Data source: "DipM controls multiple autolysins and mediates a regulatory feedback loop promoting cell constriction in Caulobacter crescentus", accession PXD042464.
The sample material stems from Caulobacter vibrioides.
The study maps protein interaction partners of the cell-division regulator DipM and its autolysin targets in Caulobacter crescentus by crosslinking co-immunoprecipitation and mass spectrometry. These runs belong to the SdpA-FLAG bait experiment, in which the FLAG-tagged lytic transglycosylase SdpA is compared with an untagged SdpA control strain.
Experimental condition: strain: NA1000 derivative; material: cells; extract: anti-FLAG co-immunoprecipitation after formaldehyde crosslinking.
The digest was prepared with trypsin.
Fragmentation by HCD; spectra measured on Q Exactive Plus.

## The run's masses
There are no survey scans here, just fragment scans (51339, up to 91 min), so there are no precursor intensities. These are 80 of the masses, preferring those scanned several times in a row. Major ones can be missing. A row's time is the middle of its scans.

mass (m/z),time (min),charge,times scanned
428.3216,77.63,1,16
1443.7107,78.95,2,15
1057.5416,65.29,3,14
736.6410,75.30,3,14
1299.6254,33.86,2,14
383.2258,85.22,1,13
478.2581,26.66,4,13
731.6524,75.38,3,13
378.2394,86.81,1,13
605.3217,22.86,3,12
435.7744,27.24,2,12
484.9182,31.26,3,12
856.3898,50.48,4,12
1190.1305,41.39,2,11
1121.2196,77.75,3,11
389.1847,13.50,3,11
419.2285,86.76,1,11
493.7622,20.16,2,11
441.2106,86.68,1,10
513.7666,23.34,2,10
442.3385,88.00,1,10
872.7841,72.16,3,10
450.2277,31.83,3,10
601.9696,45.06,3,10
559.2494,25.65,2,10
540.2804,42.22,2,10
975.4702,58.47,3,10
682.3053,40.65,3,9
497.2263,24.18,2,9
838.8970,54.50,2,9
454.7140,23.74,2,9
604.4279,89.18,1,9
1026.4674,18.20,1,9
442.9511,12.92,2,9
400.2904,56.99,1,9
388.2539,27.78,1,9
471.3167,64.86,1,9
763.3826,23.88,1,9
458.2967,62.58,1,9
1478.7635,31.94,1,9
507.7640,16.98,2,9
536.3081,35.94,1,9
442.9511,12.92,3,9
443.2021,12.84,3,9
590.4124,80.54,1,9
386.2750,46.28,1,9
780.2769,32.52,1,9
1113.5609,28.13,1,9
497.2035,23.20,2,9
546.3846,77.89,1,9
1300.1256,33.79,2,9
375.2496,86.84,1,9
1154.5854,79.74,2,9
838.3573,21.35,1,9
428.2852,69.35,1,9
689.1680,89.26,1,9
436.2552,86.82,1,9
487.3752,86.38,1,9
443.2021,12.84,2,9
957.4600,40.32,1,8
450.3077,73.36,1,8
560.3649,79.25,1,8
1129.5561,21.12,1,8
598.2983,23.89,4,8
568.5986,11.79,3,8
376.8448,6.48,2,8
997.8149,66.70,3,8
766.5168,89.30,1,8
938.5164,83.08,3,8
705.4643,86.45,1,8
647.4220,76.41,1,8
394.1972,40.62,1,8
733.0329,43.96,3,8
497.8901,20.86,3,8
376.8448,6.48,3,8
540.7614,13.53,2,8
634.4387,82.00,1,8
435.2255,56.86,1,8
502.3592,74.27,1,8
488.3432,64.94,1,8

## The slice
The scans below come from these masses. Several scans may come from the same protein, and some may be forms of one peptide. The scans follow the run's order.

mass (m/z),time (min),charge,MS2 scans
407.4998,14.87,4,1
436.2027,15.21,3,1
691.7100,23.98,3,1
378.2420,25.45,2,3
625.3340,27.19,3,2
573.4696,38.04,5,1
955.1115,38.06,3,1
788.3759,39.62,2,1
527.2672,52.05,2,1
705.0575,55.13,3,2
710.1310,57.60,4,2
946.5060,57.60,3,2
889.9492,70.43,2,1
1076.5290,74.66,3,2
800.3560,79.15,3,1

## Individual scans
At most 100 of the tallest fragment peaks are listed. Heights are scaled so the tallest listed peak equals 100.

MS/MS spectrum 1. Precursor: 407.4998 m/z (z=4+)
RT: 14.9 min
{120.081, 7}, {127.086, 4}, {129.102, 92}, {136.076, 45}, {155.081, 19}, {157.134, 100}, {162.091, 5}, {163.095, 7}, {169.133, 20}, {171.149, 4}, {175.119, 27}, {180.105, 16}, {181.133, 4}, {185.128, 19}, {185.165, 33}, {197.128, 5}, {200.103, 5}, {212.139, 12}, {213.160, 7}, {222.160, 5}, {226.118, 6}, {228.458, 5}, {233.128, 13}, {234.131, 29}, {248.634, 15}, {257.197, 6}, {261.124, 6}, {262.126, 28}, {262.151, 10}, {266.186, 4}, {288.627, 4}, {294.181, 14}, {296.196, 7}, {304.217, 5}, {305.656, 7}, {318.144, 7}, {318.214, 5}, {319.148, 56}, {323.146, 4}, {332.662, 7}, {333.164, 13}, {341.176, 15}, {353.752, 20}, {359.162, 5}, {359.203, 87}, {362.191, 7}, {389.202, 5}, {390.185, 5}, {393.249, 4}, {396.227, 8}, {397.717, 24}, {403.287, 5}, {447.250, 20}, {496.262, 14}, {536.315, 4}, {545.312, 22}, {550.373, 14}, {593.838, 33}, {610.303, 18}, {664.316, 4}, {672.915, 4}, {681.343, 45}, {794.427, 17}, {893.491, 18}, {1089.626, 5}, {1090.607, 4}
First choice: ALKKPPVVIANHPSR (confidence 99%)
Protein: Phosphoesterase (CCNA_01190, A0A0H3C7I9)
Peak labels: a2 (157.134), y3 (359.203), y6 (681.343), internal VI-28 (185.165), y11^2 (593.838), y1 (175.119), y7^2 (397.717), y10^2 (545.312), y8^2 (447.250), internal PV-28 (169.133), b2 (185.128), y8 (893.491), y5 (610.303), y7 (794.427), y3^2 (180.105), y6^2 (341.176), y4^2 (248.634), internal PPV (294.181), y4 (496.262), y2 (262.151), y11^3 (396.227), y5^2 (305.656), y6-17^2 (332.662), internal VI (213.160), b3-17 (296.196), internal KK (257.197), internal PV (197.128), y7-17^2 (389.202), y10 (1089.626), b6^2 (318.214), internal PPVV (393.249), y6-17 (664.316), internal ANH (323.146)

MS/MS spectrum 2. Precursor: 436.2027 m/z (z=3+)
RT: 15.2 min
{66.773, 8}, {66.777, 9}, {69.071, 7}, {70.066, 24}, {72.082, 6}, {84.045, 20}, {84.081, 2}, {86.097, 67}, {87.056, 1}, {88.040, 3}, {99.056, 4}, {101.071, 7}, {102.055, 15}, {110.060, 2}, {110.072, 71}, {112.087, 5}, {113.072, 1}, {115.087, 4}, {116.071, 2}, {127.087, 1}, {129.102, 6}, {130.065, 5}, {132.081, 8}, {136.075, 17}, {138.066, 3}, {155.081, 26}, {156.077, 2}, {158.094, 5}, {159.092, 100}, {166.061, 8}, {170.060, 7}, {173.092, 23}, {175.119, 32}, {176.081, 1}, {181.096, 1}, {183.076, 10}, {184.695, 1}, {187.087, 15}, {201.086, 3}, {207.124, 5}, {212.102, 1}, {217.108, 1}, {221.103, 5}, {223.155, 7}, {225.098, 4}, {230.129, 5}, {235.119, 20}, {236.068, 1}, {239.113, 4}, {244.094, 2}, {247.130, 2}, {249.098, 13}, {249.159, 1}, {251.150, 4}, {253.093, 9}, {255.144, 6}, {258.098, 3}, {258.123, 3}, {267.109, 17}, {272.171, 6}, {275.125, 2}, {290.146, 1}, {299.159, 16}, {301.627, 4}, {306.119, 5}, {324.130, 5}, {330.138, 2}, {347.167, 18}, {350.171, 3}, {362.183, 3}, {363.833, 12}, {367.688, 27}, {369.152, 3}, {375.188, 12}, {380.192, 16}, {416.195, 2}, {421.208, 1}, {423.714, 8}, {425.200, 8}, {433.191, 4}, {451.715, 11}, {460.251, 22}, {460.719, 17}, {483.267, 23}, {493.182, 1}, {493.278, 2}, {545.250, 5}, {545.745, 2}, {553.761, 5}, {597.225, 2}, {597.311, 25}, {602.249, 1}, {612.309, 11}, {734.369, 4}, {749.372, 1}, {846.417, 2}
First choice: EAWADHHLGDR (confidence 99%)
Protein: beta-glucosidase (CCNA_03149, A0A0H3CBJ4)
Peak labels: Imm-W (159.092), Imm-H (110.072), Imm-L/I (86.097), y1 (175.119), y6^2 (367.688), y5 (597.311), a2 (173.092), y4 (460.251), Imm-E-18 (84.045), y3 (347.167), y8^2 (460.719), y5^2 (299.159), a1 (102.055), y8-18^2 (451.715), b2-18 (183.076), internal DH (253.093), y7^2 (425.200), internal HL-28 (223.155), internal ADH (324.130), y9^2 (553.761), y9-17^2 (545.250), Imm-R-17 (112.087), y1-17 (158.094), internal AW-28 (230.129), internal HL (251.150), internal DH-28 (225.098), y6 (734.369), b2 (201.086), internal AW (258.123), Imm-D (88.040), b3-18 (369.152), internal HH (275.125), internal HH-28 (247.130), y7-18^2 (416.195), y3-17 (330.138), y2 (290.146)
Probably co-isolated: IEHIYQDPHEPNPR (4+), giving y2 (272.171), b3 (380.192), y4 (483.267), b4 (493.278), y5 (612.309), y6 (749.372), y7 (846.417)

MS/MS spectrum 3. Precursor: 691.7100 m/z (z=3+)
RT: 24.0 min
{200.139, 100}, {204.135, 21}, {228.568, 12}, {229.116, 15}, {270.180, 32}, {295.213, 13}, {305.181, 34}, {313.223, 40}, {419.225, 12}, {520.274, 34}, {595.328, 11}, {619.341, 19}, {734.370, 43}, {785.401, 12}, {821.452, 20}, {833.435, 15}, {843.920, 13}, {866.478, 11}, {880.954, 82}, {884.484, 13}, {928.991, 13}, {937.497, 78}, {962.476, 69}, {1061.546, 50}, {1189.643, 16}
First choice: AKIGQGETVKVEVDVTNTGK (confidence 99%)
Protein: beta-glucosidase (CCNA_03149, A0A0H3CBJ4)
Peak labels: b2 (200.139), y17^2 (880.954), y18^2 (937.497), y9 (962.476), y10 (1061.546), y7 (734.370), b3 (313.223), y5 (520.274), y3 (305.181), y2 (204.135), y6 (619.341), y11 (1189.643), internal VE (229.116), y8 (833.435), y18-17^2 (928.991), b3-18 (295.213), b9 (884.484), y4 (419.225), y11^2 (595.328), b9-18 (866.478)

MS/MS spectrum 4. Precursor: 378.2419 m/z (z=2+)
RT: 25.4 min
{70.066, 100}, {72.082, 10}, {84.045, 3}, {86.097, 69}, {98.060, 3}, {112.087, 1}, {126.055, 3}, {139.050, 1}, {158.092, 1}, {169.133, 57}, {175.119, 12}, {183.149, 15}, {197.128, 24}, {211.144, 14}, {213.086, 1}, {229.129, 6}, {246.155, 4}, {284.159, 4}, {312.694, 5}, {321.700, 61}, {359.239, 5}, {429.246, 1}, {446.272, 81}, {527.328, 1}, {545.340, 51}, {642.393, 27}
First choice: LPVSIAR (confidence 99%)
Protein: beta-glucosidase (CCNA_03149, A0A0H3CBJ4)
Peak labels: Imm-P (70.066), y4 (446.272), Imm-L/I (86.097), y6^2 (321.700), internal PV-28 (169.133), y5 (545.340), y6 (642.393), internal PV (197.128), a2 (183.149), b2 (211.144), y1 (175.119), Imm-V (72.082), y2-17 (229.129), y3 (359.239), y6-18^2 (312.694), internal PVS (284.159), y2 (246.155), y5-18 (527.328), Imm-R-17 (112.087), y1-17 (158.092), y4-17 (429.246)

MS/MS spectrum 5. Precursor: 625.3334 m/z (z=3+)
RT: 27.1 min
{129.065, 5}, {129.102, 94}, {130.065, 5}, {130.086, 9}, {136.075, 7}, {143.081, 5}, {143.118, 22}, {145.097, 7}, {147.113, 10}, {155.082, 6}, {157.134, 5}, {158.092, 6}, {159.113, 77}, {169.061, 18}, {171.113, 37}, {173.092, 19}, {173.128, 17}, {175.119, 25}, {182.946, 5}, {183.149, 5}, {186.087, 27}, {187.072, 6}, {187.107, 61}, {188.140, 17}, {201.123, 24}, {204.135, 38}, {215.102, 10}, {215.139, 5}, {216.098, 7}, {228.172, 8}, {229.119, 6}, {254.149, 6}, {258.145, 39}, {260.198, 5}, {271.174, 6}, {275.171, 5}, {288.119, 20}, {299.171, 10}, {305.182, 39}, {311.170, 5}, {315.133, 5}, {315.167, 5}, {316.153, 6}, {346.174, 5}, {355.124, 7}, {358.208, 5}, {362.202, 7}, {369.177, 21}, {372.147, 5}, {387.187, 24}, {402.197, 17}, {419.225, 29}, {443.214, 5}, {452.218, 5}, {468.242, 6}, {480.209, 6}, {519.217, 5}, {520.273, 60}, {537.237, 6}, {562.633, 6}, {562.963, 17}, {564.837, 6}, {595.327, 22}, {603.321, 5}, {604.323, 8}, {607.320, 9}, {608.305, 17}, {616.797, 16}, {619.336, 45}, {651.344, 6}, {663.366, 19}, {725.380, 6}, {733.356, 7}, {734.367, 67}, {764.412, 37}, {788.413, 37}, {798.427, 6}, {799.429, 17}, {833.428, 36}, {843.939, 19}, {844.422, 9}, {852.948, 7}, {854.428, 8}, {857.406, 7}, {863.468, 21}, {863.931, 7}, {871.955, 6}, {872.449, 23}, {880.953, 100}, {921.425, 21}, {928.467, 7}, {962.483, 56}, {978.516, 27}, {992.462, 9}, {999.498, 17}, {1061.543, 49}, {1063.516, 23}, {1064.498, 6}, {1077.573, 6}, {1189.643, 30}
Compared with scan 3, the neutral mass is about 199.13 Da lighter. Shared peaks include that scan's y6, y7, y8, y9, y10, y11, y11^2 and y17^2.
First choice: IGQGETVKVEVDVTNTGK (confidence 99%)
Protein: beta-glucosidase (CCNA_03149, A0A0H3CBJ4)
Peak labels: y17^2 (880.953), y1-18 (129.102), y7 (734.367), y2-17 (187.107), y5 (520.273), y9 (962.483), y10 (1061.543), y6 (619.336), y3 (305.182), y2 (204.135), b2 (171.113), y15^2 (788.413), y8 (833.428), y11 (1189.643), y4 (419.225), internal GQ (186.087), internal TV (201.123), internal GETV (387.187), y17-17^2 (872.449), y11^2 (595.327), a2 (143.118), internal GET (288.119), y16-17^2 (843.939), internal GE-18 (169.061), internal TV-28 (173.128), y4-17 (402.197), y1 (147.113), b3 (299.171), internal VD (215.102), y1-17 (130.086), internal VK (228.172), internal TN (216.098), internal DVT (316.153), y17-18^2 (871.955), internal GQ-28 (158.092), a3 (271.174), internal VE (229.119), internal GE (187.072), internal VEVD (443.214), internal VTN (315.167)

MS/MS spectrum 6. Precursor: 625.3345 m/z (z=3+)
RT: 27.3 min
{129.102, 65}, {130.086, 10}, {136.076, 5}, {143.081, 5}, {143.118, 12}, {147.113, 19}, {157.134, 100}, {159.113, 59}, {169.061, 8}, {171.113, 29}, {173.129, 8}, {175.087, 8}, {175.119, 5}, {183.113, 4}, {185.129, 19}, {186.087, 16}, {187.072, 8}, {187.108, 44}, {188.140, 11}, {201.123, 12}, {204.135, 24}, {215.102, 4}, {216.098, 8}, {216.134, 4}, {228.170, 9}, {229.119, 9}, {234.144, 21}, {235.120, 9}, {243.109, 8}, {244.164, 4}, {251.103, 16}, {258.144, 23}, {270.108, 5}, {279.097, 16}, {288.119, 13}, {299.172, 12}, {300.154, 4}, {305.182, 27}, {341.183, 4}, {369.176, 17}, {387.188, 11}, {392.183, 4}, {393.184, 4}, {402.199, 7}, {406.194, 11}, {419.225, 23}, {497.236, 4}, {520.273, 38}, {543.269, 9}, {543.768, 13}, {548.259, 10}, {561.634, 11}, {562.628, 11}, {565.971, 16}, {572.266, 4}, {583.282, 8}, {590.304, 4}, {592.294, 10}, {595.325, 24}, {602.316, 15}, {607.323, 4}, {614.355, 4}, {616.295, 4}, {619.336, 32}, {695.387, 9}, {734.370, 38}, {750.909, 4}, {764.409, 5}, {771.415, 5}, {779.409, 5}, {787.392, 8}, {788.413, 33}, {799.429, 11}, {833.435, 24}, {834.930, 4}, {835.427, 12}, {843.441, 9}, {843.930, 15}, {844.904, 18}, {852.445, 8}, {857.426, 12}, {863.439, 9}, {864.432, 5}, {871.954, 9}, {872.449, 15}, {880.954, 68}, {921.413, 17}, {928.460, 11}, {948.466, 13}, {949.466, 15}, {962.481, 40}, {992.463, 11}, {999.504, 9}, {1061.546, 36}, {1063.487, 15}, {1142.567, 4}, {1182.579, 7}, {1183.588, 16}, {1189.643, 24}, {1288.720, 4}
Same precursor as scan 5 and at about the same time. Recurring here: scan 5's y7, y8, y9, y10, y11, y11^2, y15^2 and y17^2.
First choice: IGQGETVKVEVDVTNTGK (confidence 99%)
Protein: beta-glucosidase (CCNA_03149, A0A0H3CBJ4)
Peak labels: y17^2 (880.954), y1-18 (129.102), y2-17 (187.108), y9 (962.481), y7 (734.370), y5 (520.273), y10 (1061.546), y15^2 (788.413), y6 (619.336), b2 (171.113), y3 (305.182), y11^2 (595.325), y8 (833.435), y2 (204.135), y11 (1189.643), y4 (419.225), y1 (147.113), internal GQ (186.087), y17-17^2 (872.449), y16-17^2 (843.930), y6-17 (602.316), internal GET (288.119), internal TV (201.123), b3 (299.172), a2 (143.118), internal GETV (387.188), y1-17 (130.086), y13^2 (695.387), y16-18^2 (843.441), y17-18^2 (871.954), internal VE (229.119), internal VK (228.170), internal TN (216.098), y16^2 (852.445), internal GQG (243.109), internal GE (187.072), internal GE-18 (169.061), internal TV-28 (173.129), y4-17 (402.199), internal GET-18 (270.108), y15-18^2 (779.409), internal TV-18 (183.113), internal VD (215.102), y12 (1288.720)

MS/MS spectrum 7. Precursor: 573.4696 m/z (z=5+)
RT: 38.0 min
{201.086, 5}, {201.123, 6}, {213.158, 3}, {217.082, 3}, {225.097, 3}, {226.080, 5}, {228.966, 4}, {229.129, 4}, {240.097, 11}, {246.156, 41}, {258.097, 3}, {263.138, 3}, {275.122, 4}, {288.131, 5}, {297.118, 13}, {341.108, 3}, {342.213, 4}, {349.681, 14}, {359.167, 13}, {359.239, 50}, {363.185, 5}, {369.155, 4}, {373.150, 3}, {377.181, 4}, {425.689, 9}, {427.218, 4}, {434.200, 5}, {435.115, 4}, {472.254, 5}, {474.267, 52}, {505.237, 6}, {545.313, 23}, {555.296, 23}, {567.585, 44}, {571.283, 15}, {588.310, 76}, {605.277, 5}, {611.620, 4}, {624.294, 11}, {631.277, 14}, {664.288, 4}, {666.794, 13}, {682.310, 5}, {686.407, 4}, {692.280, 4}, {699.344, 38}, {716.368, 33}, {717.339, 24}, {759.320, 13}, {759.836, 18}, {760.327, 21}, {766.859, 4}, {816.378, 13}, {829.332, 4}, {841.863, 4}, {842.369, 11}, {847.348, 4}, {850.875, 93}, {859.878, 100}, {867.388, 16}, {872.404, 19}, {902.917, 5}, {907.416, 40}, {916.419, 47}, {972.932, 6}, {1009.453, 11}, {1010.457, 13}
First choice: EAWADHHLGDRDSLDLMGQQNDLAR (confidence 90%)
Protein: beta-glucosidase (CCNA_03149, A0A0H3CBJ4)
Peak labels: b15^2 (859.878), b15-18^2 (850.875), y5 (588.310), y4 (474.267), y3 (359.239), b16^2 (916.419), y2 (246.156), b16-18^2 (907.416), y6-17 (699.344), y6 (716.368), y5-17 (571.283), y6-18^2 (349.681), a3 (359.167), b18^2 (1010.457), b17-18^2 (972.932), internal SL (201.123), b2 (201.086), internal RDSL (472.254), b3-18 (369.155), b7-18 (829.332), b7 (847.348), b6-18 (692.280), y2-17 (229.129), y3-17 (342.213), internal WAD (373.150)

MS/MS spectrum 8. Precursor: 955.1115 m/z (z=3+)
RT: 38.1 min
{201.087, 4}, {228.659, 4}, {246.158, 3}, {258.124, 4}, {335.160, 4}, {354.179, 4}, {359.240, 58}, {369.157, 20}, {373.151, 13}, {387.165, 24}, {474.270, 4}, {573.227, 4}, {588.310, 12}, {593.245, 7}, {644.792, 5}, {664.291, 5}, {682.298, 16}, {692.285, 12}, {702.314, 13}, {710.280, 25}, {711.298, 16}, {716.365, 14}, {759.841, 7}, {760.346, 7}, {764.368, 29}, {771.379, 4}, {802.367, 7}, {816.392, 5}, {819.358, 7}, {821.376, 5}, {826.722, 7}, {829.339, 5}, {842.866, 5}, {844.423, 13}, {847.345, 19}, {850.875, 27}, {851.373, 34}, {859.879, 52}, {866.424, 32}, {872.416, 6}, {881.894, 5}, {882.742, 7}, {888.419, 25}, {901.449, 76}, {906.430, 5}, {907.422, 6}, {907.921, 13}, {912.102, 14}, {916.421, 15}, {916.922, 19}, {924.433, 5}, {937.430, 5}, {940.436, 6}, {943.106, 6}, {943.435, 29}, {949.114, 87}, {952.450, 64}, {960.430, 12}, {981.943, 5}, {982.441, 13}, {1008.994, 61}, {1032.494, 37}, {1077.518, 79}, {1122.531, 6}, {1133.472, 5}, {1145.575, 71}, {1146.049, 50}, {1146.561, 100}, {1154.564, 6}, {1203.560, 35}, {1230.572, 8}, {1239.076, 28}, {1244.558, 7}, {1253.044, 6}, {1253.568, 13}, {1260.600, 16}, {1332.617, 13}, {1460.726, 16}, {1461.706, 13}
The same neutral mass as scan 7, in a different charge state and at about the same time. Shared peaks include scan 7's b7, b15^2, b16^2, y2, y3, y4, y5 and y6.
First choice: EAWADHHLGDRDSLDLMGQQNDLAR (confidence 99%)
Protein: beta-glucosidase (CCNA_03149, A0A0H3CBJ4)
Peak labels: y20^2 iso1 (1146.561), precursor-18^3 (949.114), y19^2 (1077.518), y8 (901.449), y10 (1145.575), y17^2 (952.450), y18^2 (1008.994), y3 (359.240), b15^2 (859.879), y20^2 (1146.049), y9 (1032.494), y21^2 (1203.560), b15-17^2 (851.373), y15^2 (866.424), y17-18^2 (943.435), y22^2 (1239.076), b15-18^2 (850.875), b6 (710.280), y23^3 (888.419), b3 (387.165), b3-18 (369.157), b16^2 iso1 (916.922), b7 (847.345), y11 (1260.600), y13 (1460.726), a6 (682.298), b16^2 (916.421), y6 (716.365), y24^3 (912.102), b12^2 (702.314), internal WAD (373.151), b16-17^2 (907.921), y7 (844.423), b8 (960.430), b6-18 (692.285), y5 (588.310), y22-17^2 (1230.572), b14^2 (802.367), a7 (819.358), b22^2 (1253.044), b16-18^2 (907.422), b7-18 (829.339), b17^2 (981.943), b11^2 (644.792), y4 (474.270), b2 (201.087), internal AW (258.124), b5 (573.227), y2 (246.158)

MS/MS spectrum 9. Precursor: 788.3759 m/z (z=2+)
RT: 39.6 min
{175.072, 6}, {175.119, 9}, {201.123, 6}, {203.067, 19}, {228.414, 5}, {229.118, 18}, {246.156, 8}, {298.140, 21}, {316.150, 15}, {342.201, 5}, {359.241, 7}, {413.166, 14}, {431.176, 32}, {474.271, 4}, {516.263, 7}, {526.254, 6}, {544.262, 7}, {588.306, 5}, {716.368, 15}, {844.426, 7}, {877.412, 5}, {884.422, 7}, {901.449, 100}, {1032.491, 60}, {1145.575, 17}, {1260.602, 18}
Relative to scan 7, the neutral mass is about 1287.57 Da lighter. The peaks in common include that scan's y2, y3, y4, y5 and y6.
First choice: DSLDLMGQQNDLAR (confidence 99%)
Protein: beta-glucosidase (CCNA_03149, A0A0H3CBJ4)
Peak labels: y8 (901.449), y9 (1032.491), b4 (431.176), b3-18 (298.140), b2 (203.067), internal LD (229.118), y11 (1260.602), y10 (1145.575), y6 (716.368), b3 (316.150), b4-18 (413.166), y1 (175.119), y2 (246.156), y3 (359.241), y8-17 (884.422), y7 (844.426), b5 (544.262), internal SL (201.123), b5-18 (526.254), a2 (175.072), y5 (588.306), internal LDL (342.201), y4 (474.271)

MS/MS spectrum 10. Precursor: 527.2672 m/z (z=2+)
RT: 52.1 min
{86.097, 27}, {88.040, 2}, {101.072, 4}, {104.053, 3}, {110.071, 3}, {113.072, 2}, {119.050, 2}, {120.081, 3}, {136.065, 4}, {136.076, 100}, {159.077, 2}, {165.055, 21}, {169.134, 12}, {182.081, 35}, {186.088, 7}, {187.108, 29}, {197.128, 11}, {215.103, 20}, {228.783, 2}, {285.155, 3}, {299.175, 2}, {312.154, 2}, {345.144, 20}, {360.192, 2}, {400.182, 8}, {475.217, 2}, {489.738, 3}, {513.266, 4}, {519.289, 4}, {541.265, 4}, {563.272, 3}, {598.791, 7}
First choice: DVGQLPVYY (confidence 99%)
Protein: beta-glucosidase (CCNA_03149, A0A0H3CBJ4)
Peak labels: Imm-Y (136.076), y1 (182.081), a2 (187.108), Imm-L/I (86.097), y2 (345.144), b2 (215.103), internal PV-28 (169.134), internal PV (197.128), b4 (400.182), internal GQ (186.088), Imm-Q (101.072), b5 (513.266), y4 (541.265), internal VGQ (285.155), a1 (88.040), internal PVY (360.192)

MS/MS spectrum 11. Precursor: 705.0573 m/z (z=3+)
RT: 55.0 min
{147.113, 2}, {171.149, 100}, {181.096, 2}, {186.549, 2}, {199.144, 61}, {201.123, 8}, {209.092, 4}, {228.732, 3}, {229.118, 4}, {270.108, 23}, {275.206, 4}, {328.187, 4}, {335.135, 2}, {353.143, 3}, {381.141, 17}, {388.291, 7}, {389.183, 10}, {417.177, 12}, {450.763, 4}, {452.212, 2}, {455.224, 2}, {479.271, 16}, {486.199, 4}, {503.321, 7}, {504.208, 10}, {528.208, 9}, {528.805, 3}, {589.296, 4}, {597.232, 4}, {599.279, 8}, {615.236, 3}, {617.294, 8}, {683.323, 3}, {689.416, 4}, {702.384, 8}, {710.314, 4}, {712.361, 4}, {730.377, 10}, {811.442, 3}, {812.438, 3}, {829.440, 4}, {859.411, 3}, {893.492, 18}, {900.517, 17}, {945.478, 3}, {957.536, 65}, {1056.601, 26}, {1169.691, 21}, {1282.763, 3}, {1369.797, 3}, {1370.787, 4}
First choice: VVEPGDFSILVGPNSVDLKK (confidence 99%)
Protein: beta-glucosidase (CCNA_03149, A0A0H3CBJ4)
Peak labels: a2 (171.149), y9 (957.536), b2 (199.144), y10 (1056.601), internal PGD (270.108), y11 (1169.691), y17^2 (893.492), y8 (900.517), y9^2 (479.271), internal PGDF (417.177), internal PGDFS (504.208), internal PGDFSI (617.294), internal SI (201.123), y4 (503.321), y3 (388.291), y6 (689.416), b3 (328.187), y2 (275.206), internal VE (229.118), y8^2 (450.763), y13 (1369.797), y12 (1282.763), y10^2 (528.805), y1 (147.113)

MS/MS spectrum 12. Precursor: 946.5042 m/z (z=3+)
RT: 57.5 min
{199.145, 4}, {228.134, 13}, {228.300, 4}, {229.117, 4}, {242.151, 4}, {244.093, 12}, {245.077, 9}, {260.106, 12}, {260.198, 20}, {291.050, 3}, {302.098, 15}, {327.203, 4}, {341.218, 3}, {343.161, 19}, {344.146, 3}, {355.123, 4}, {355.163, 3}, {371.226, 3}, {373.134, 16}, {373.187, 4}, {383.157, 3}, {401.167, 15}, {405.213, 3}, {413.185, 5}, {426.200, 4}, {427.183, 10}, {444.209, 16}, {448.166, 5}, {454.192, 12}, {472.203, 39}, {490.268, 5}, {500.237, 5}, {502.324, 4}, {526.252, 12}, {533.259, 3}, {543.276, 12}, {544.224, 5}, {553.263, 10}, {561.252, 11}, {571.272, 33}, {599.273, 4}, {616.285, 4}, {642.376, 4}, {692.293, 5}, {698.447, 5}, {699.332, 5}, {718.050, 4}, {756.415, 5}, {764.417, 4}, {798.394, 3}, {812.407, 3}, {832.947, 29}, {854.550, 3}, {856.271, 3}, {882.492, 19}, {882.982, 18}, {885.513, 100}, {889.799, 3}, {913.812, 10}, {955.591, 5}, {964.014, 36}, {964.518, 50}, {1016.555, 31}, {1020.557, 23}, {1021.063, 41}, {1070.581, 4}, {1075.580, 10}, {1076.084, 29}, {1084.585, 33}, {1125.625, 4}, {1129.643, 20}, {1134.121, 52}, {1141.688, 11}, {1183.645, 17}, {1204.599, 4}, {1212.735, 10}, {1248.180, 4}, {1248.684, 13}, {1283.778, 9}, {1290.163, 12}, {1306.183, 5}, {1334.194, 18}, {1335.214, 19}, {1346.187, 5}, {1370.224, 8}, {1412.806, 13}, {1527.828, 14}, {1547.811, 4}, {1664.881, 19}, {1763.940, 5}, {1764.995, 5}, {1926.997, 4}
First choice: VAGDEVVQLYVHDEAASVTRPVLELK (confidence 99%)
Protein: beta-glucosidase (CCNA_03149, A0A0H3CBJ4)
Peak labels: y20^2 (1134.121), y17^2 iso1 (964.518), y18^2 iso1 (1021.063), b5 (472.203), y17^2 (964.014), b6 (571.272), y19^2 (1084.585), y15^2 (832.947), y19-17^2 (1076.084), y18^2 (1020.557), y2 (260.198), y15 (1664.881), y16^2 (882.492), b4 (343.161), y24^2 (1334.194), y21^2 (1183.645), internal AGDE (373.134), a5 (444.209), internal GDE (302.098), internal GDEV (401.167), y14 (1527.828), b3 (228.134), y13 (1412.806), internal AGD (244.093), b5-18 (454.192), a6 (543.276), y10 (1141.688), y19-18^2 (1075.580), b6-18 (553.263), y11 (1212.735), internal DE (245.077), y12 (1283.778), y6 (698.447), y8 (955.591), y16 (1763.940), b25^2 (1346.187), internal VVQ (327.203), internal QL (242.151), internal EV (229.117), y14^2 (764.417), y17 (1926.997), y4 (502.324), y22^2 (1248.180), y20-17^2 (1125.625), y12^2 (642.376), internal VV (199.145), y24^3 (889.799), y7 (854.550), y6-17^2 (341.218), internal QLY (405.213), b8 (798.394), y3-18 (371.226), internal DEV (344.146)

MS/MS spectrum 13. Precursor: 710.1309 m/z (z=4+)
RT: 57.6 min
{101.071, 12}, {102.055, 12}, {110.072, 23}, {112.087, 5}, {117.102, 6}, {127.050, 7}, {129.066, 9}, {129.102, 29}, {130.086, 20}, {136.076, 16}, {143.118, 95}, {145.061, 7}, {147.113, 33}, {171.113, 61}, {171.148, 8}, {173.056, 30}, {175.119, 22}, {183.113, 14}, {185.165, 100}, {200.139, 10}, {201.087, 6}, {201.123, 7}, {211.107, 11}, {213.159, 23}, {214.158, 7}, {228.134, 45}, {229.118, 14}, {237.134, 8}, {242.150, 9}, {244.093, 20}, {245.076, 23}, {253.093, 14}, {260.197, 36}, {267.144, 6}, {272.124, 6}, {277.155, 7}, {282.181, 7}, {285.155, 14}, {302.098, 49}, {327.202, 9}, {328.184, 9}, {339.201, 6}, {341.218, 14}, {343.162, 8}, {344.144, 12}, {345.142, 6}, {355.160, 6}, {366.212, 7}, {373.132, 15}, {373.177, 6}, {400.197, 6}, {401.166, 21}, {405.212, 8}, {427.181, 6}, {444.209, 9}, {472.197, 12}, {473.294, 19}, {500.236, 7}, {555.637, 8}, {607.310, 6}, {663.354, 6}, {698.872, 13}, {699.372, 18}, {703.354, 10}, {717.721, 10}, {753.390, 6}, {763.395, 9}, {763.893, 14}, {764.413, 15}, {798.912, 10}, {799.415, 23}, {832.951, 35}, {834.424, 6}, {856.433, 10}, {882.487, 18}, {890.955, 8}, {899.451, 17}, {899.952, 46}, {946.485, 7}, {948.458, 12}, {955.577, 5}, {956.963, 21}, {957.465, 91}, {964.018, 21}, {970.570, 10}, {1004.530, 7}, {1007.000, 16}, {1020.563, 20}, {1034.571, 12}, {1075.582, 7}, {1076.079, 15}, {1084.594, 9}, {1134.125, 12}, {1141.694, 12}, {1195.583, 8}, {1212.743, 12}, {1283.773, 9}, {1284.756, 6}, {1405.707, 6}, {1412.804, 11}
The same neutral mass as scan 12, in a different charge state and at about the same time. The peaks in common include that scan's y13, y14^2, y15^2, y16^2, y17^2, y18^2, y19^2 and y20^2.
First choice: VAGDEVVQLYVHDEAASVTRPVLELK (confidence 99%)
Protein: beta-glucosidase (CCNA_03149, A0A0H3CBJ4)
Peak labels: a2 (143.118), b2 (171.113), internal GDE (302.098), b3 (228.134), y2 (260.197), y15^2 (832.951), y1 (147.113), y1-18 (129.102), Imm-H (110.072), y17^2 (964.018), internal GDEV (401.166), y1-17 (130.086), y18^2 (1020.563), internal AGD (244.093), y16^2 (882.487), Imm-Y (136.076), y14^2 (764.413), y19-17^2 (1076.079), y6-17^2 (341.218), Imm-E (102.055), Imm-Q (101.071), y10 (1141.694), y20^2 (1134.125), internal DEV (344.144), y11 (1212.743), y13 (1412.804), a3 (200.139), y12 (1283.773), internal VVQ (327.202), y19^2 (1084.594), internal EVV (328.184), internal QLY (405.212), b4 (343.162), y15^3 (555.637), y19-18^2 (1075.582), internal EAA (272.124), internal YVH (400.197), Imm-R-17 (112.087)

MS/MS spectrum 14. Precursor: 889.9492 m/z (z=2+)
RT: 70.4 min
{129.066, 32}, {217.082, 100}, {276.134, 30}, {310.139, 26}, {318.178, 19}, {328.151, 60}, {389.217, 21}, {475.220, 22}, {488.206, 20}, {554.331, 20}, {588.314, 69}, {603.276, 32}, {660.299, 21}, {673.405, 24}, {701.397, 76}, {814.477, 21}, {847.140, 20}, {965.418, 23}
First choice: LFGAAGALLPTEFQGAES (confidence 90%)
Protein: STAS domain protein (CCNA_00440, A0A0H3C3R0)
Peak labels: y2-18 (217.082), b8 (701.397), b7 (588.314), internal PTE (328.151), internal GA (129.066), internal PTEFQ (603.276), internal FQ (276.134), internal PTE-18 (310.139), a8 (673.405), y9 (965.418), internal PTEF (475.220), b4 (389.217), internal PTEFQG (660.299), b9 (814.477), b3 (318.178)

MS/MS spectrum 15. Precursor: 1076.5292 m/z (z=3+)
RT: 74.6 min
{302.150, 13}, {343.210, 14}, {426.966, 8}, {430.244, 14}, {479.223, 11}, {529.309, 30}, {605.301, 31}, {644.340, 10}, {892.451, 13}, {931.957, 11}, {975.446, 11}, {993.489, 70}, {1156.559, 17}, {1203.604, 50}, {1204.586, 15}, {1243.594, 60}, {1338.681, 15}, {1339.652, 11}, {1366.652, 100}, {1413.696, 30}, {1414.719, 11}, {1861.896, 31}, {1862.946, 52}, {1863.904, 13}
First choice: RGYLDGETTPLYPFGFGLSYTTFDVSAPR (confidence 90%)
Protein: beta-glucosidase (CCNA_03149, A0A0H3CBJ4)
Peak labels: b12 (1366.652), y9 (993.489), y11 (1243.594), b11 (1203.604), b5 (605.301), y17 (1861.896), y13 (1413.696), y5 (529.309), y10 (1156.559), y12-18 (1338.681), y3 (343.210), y4 (430.244), y8 (892.451), internal PFG (302.150), b9-18 (975.446), y12-17 (1339.652), y6 (644.340)

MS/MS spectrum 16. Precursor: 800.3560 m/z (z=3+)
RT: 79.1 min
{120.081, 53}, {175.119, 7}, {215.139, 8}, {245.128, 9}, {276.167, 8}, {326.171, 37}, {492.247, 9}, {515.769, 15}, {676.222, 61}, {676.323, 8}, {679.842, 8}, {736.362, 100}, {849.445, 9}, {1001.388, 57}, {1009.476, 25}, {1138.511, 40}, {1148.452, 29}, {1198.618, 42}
First choice: not identified

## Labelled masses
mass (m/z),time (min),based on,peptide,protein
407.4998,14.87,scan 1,ALKKPPVVIANHPSR,Phosphoesterase (A0A0H3C7I9)
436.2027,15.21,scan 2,EAWADHHLGDR,beta-glucosidase (A0A0H3CBJ4)
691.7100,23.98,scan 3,AKIGQGETVKVEVDVTNTGK,beta-glucosidase (A0A0H3CBJ4)
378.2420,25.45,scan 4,LPVSIAR,beta-glucosidase (A0A0H3CBJ4)
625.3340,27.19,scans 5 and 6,IGQGETVKVEVDVTNTGK,beta-glucosidase (A0A0H3CBJ4)
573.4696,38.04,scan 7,EAWADHHLGDRDSLDLMGQQNDLAR,beta-glucosidase (A0A0H3CBJ4)
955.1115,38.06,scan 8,EAWADHHLGDRDSLDLMGQQNDLAR,beta-glucosidase (A0A0H3CBJ4)
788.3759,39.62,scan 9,DSLDLMGQQNDLAR,beta-glucosidase (A0A0H3CBJ4)
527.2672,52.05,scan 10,DVGQLPVYY,beta-glucosidase (A0A0H3CBJ4)
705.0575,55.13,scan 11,VVEPGDFSILVGPNSVDLKK,beta-glucosidase (A0A0H3CBJ4)
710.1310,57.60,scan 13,VAGDEVVQLYVHDEAASVTRPVLELK,beta-glucosidase (A0A0H3CBJ4)
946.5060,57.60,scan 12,VAGDEVVQLYVHDEAASVTRPVLELK,beta-glucosidase (A0A0H3CBJ4)
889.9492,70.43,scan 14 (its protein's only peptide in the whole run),LFGAAGALLPTEFQGAES,STAS domain protein (A0A0H3C3R0) (rests on one peptide)
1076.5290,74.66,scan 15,RGYLDGETTPLYPFGFGLSYTTFDVSAPR,beta-glucosidase (A0A0H3CBJ4)
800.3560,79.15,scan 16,no label,-

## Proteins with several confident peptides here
- Scans 2, 3, 4, 5, 6, 7, 8, 9, 10, 11, 12, 13 and 15: 10 peptides of beta-glucosidase (CCNA_03149, A0A0H3CBJ4). These scans cover residues 564-588, 647-662, 670-698, 702-747 and 781-800 of its 806 residues.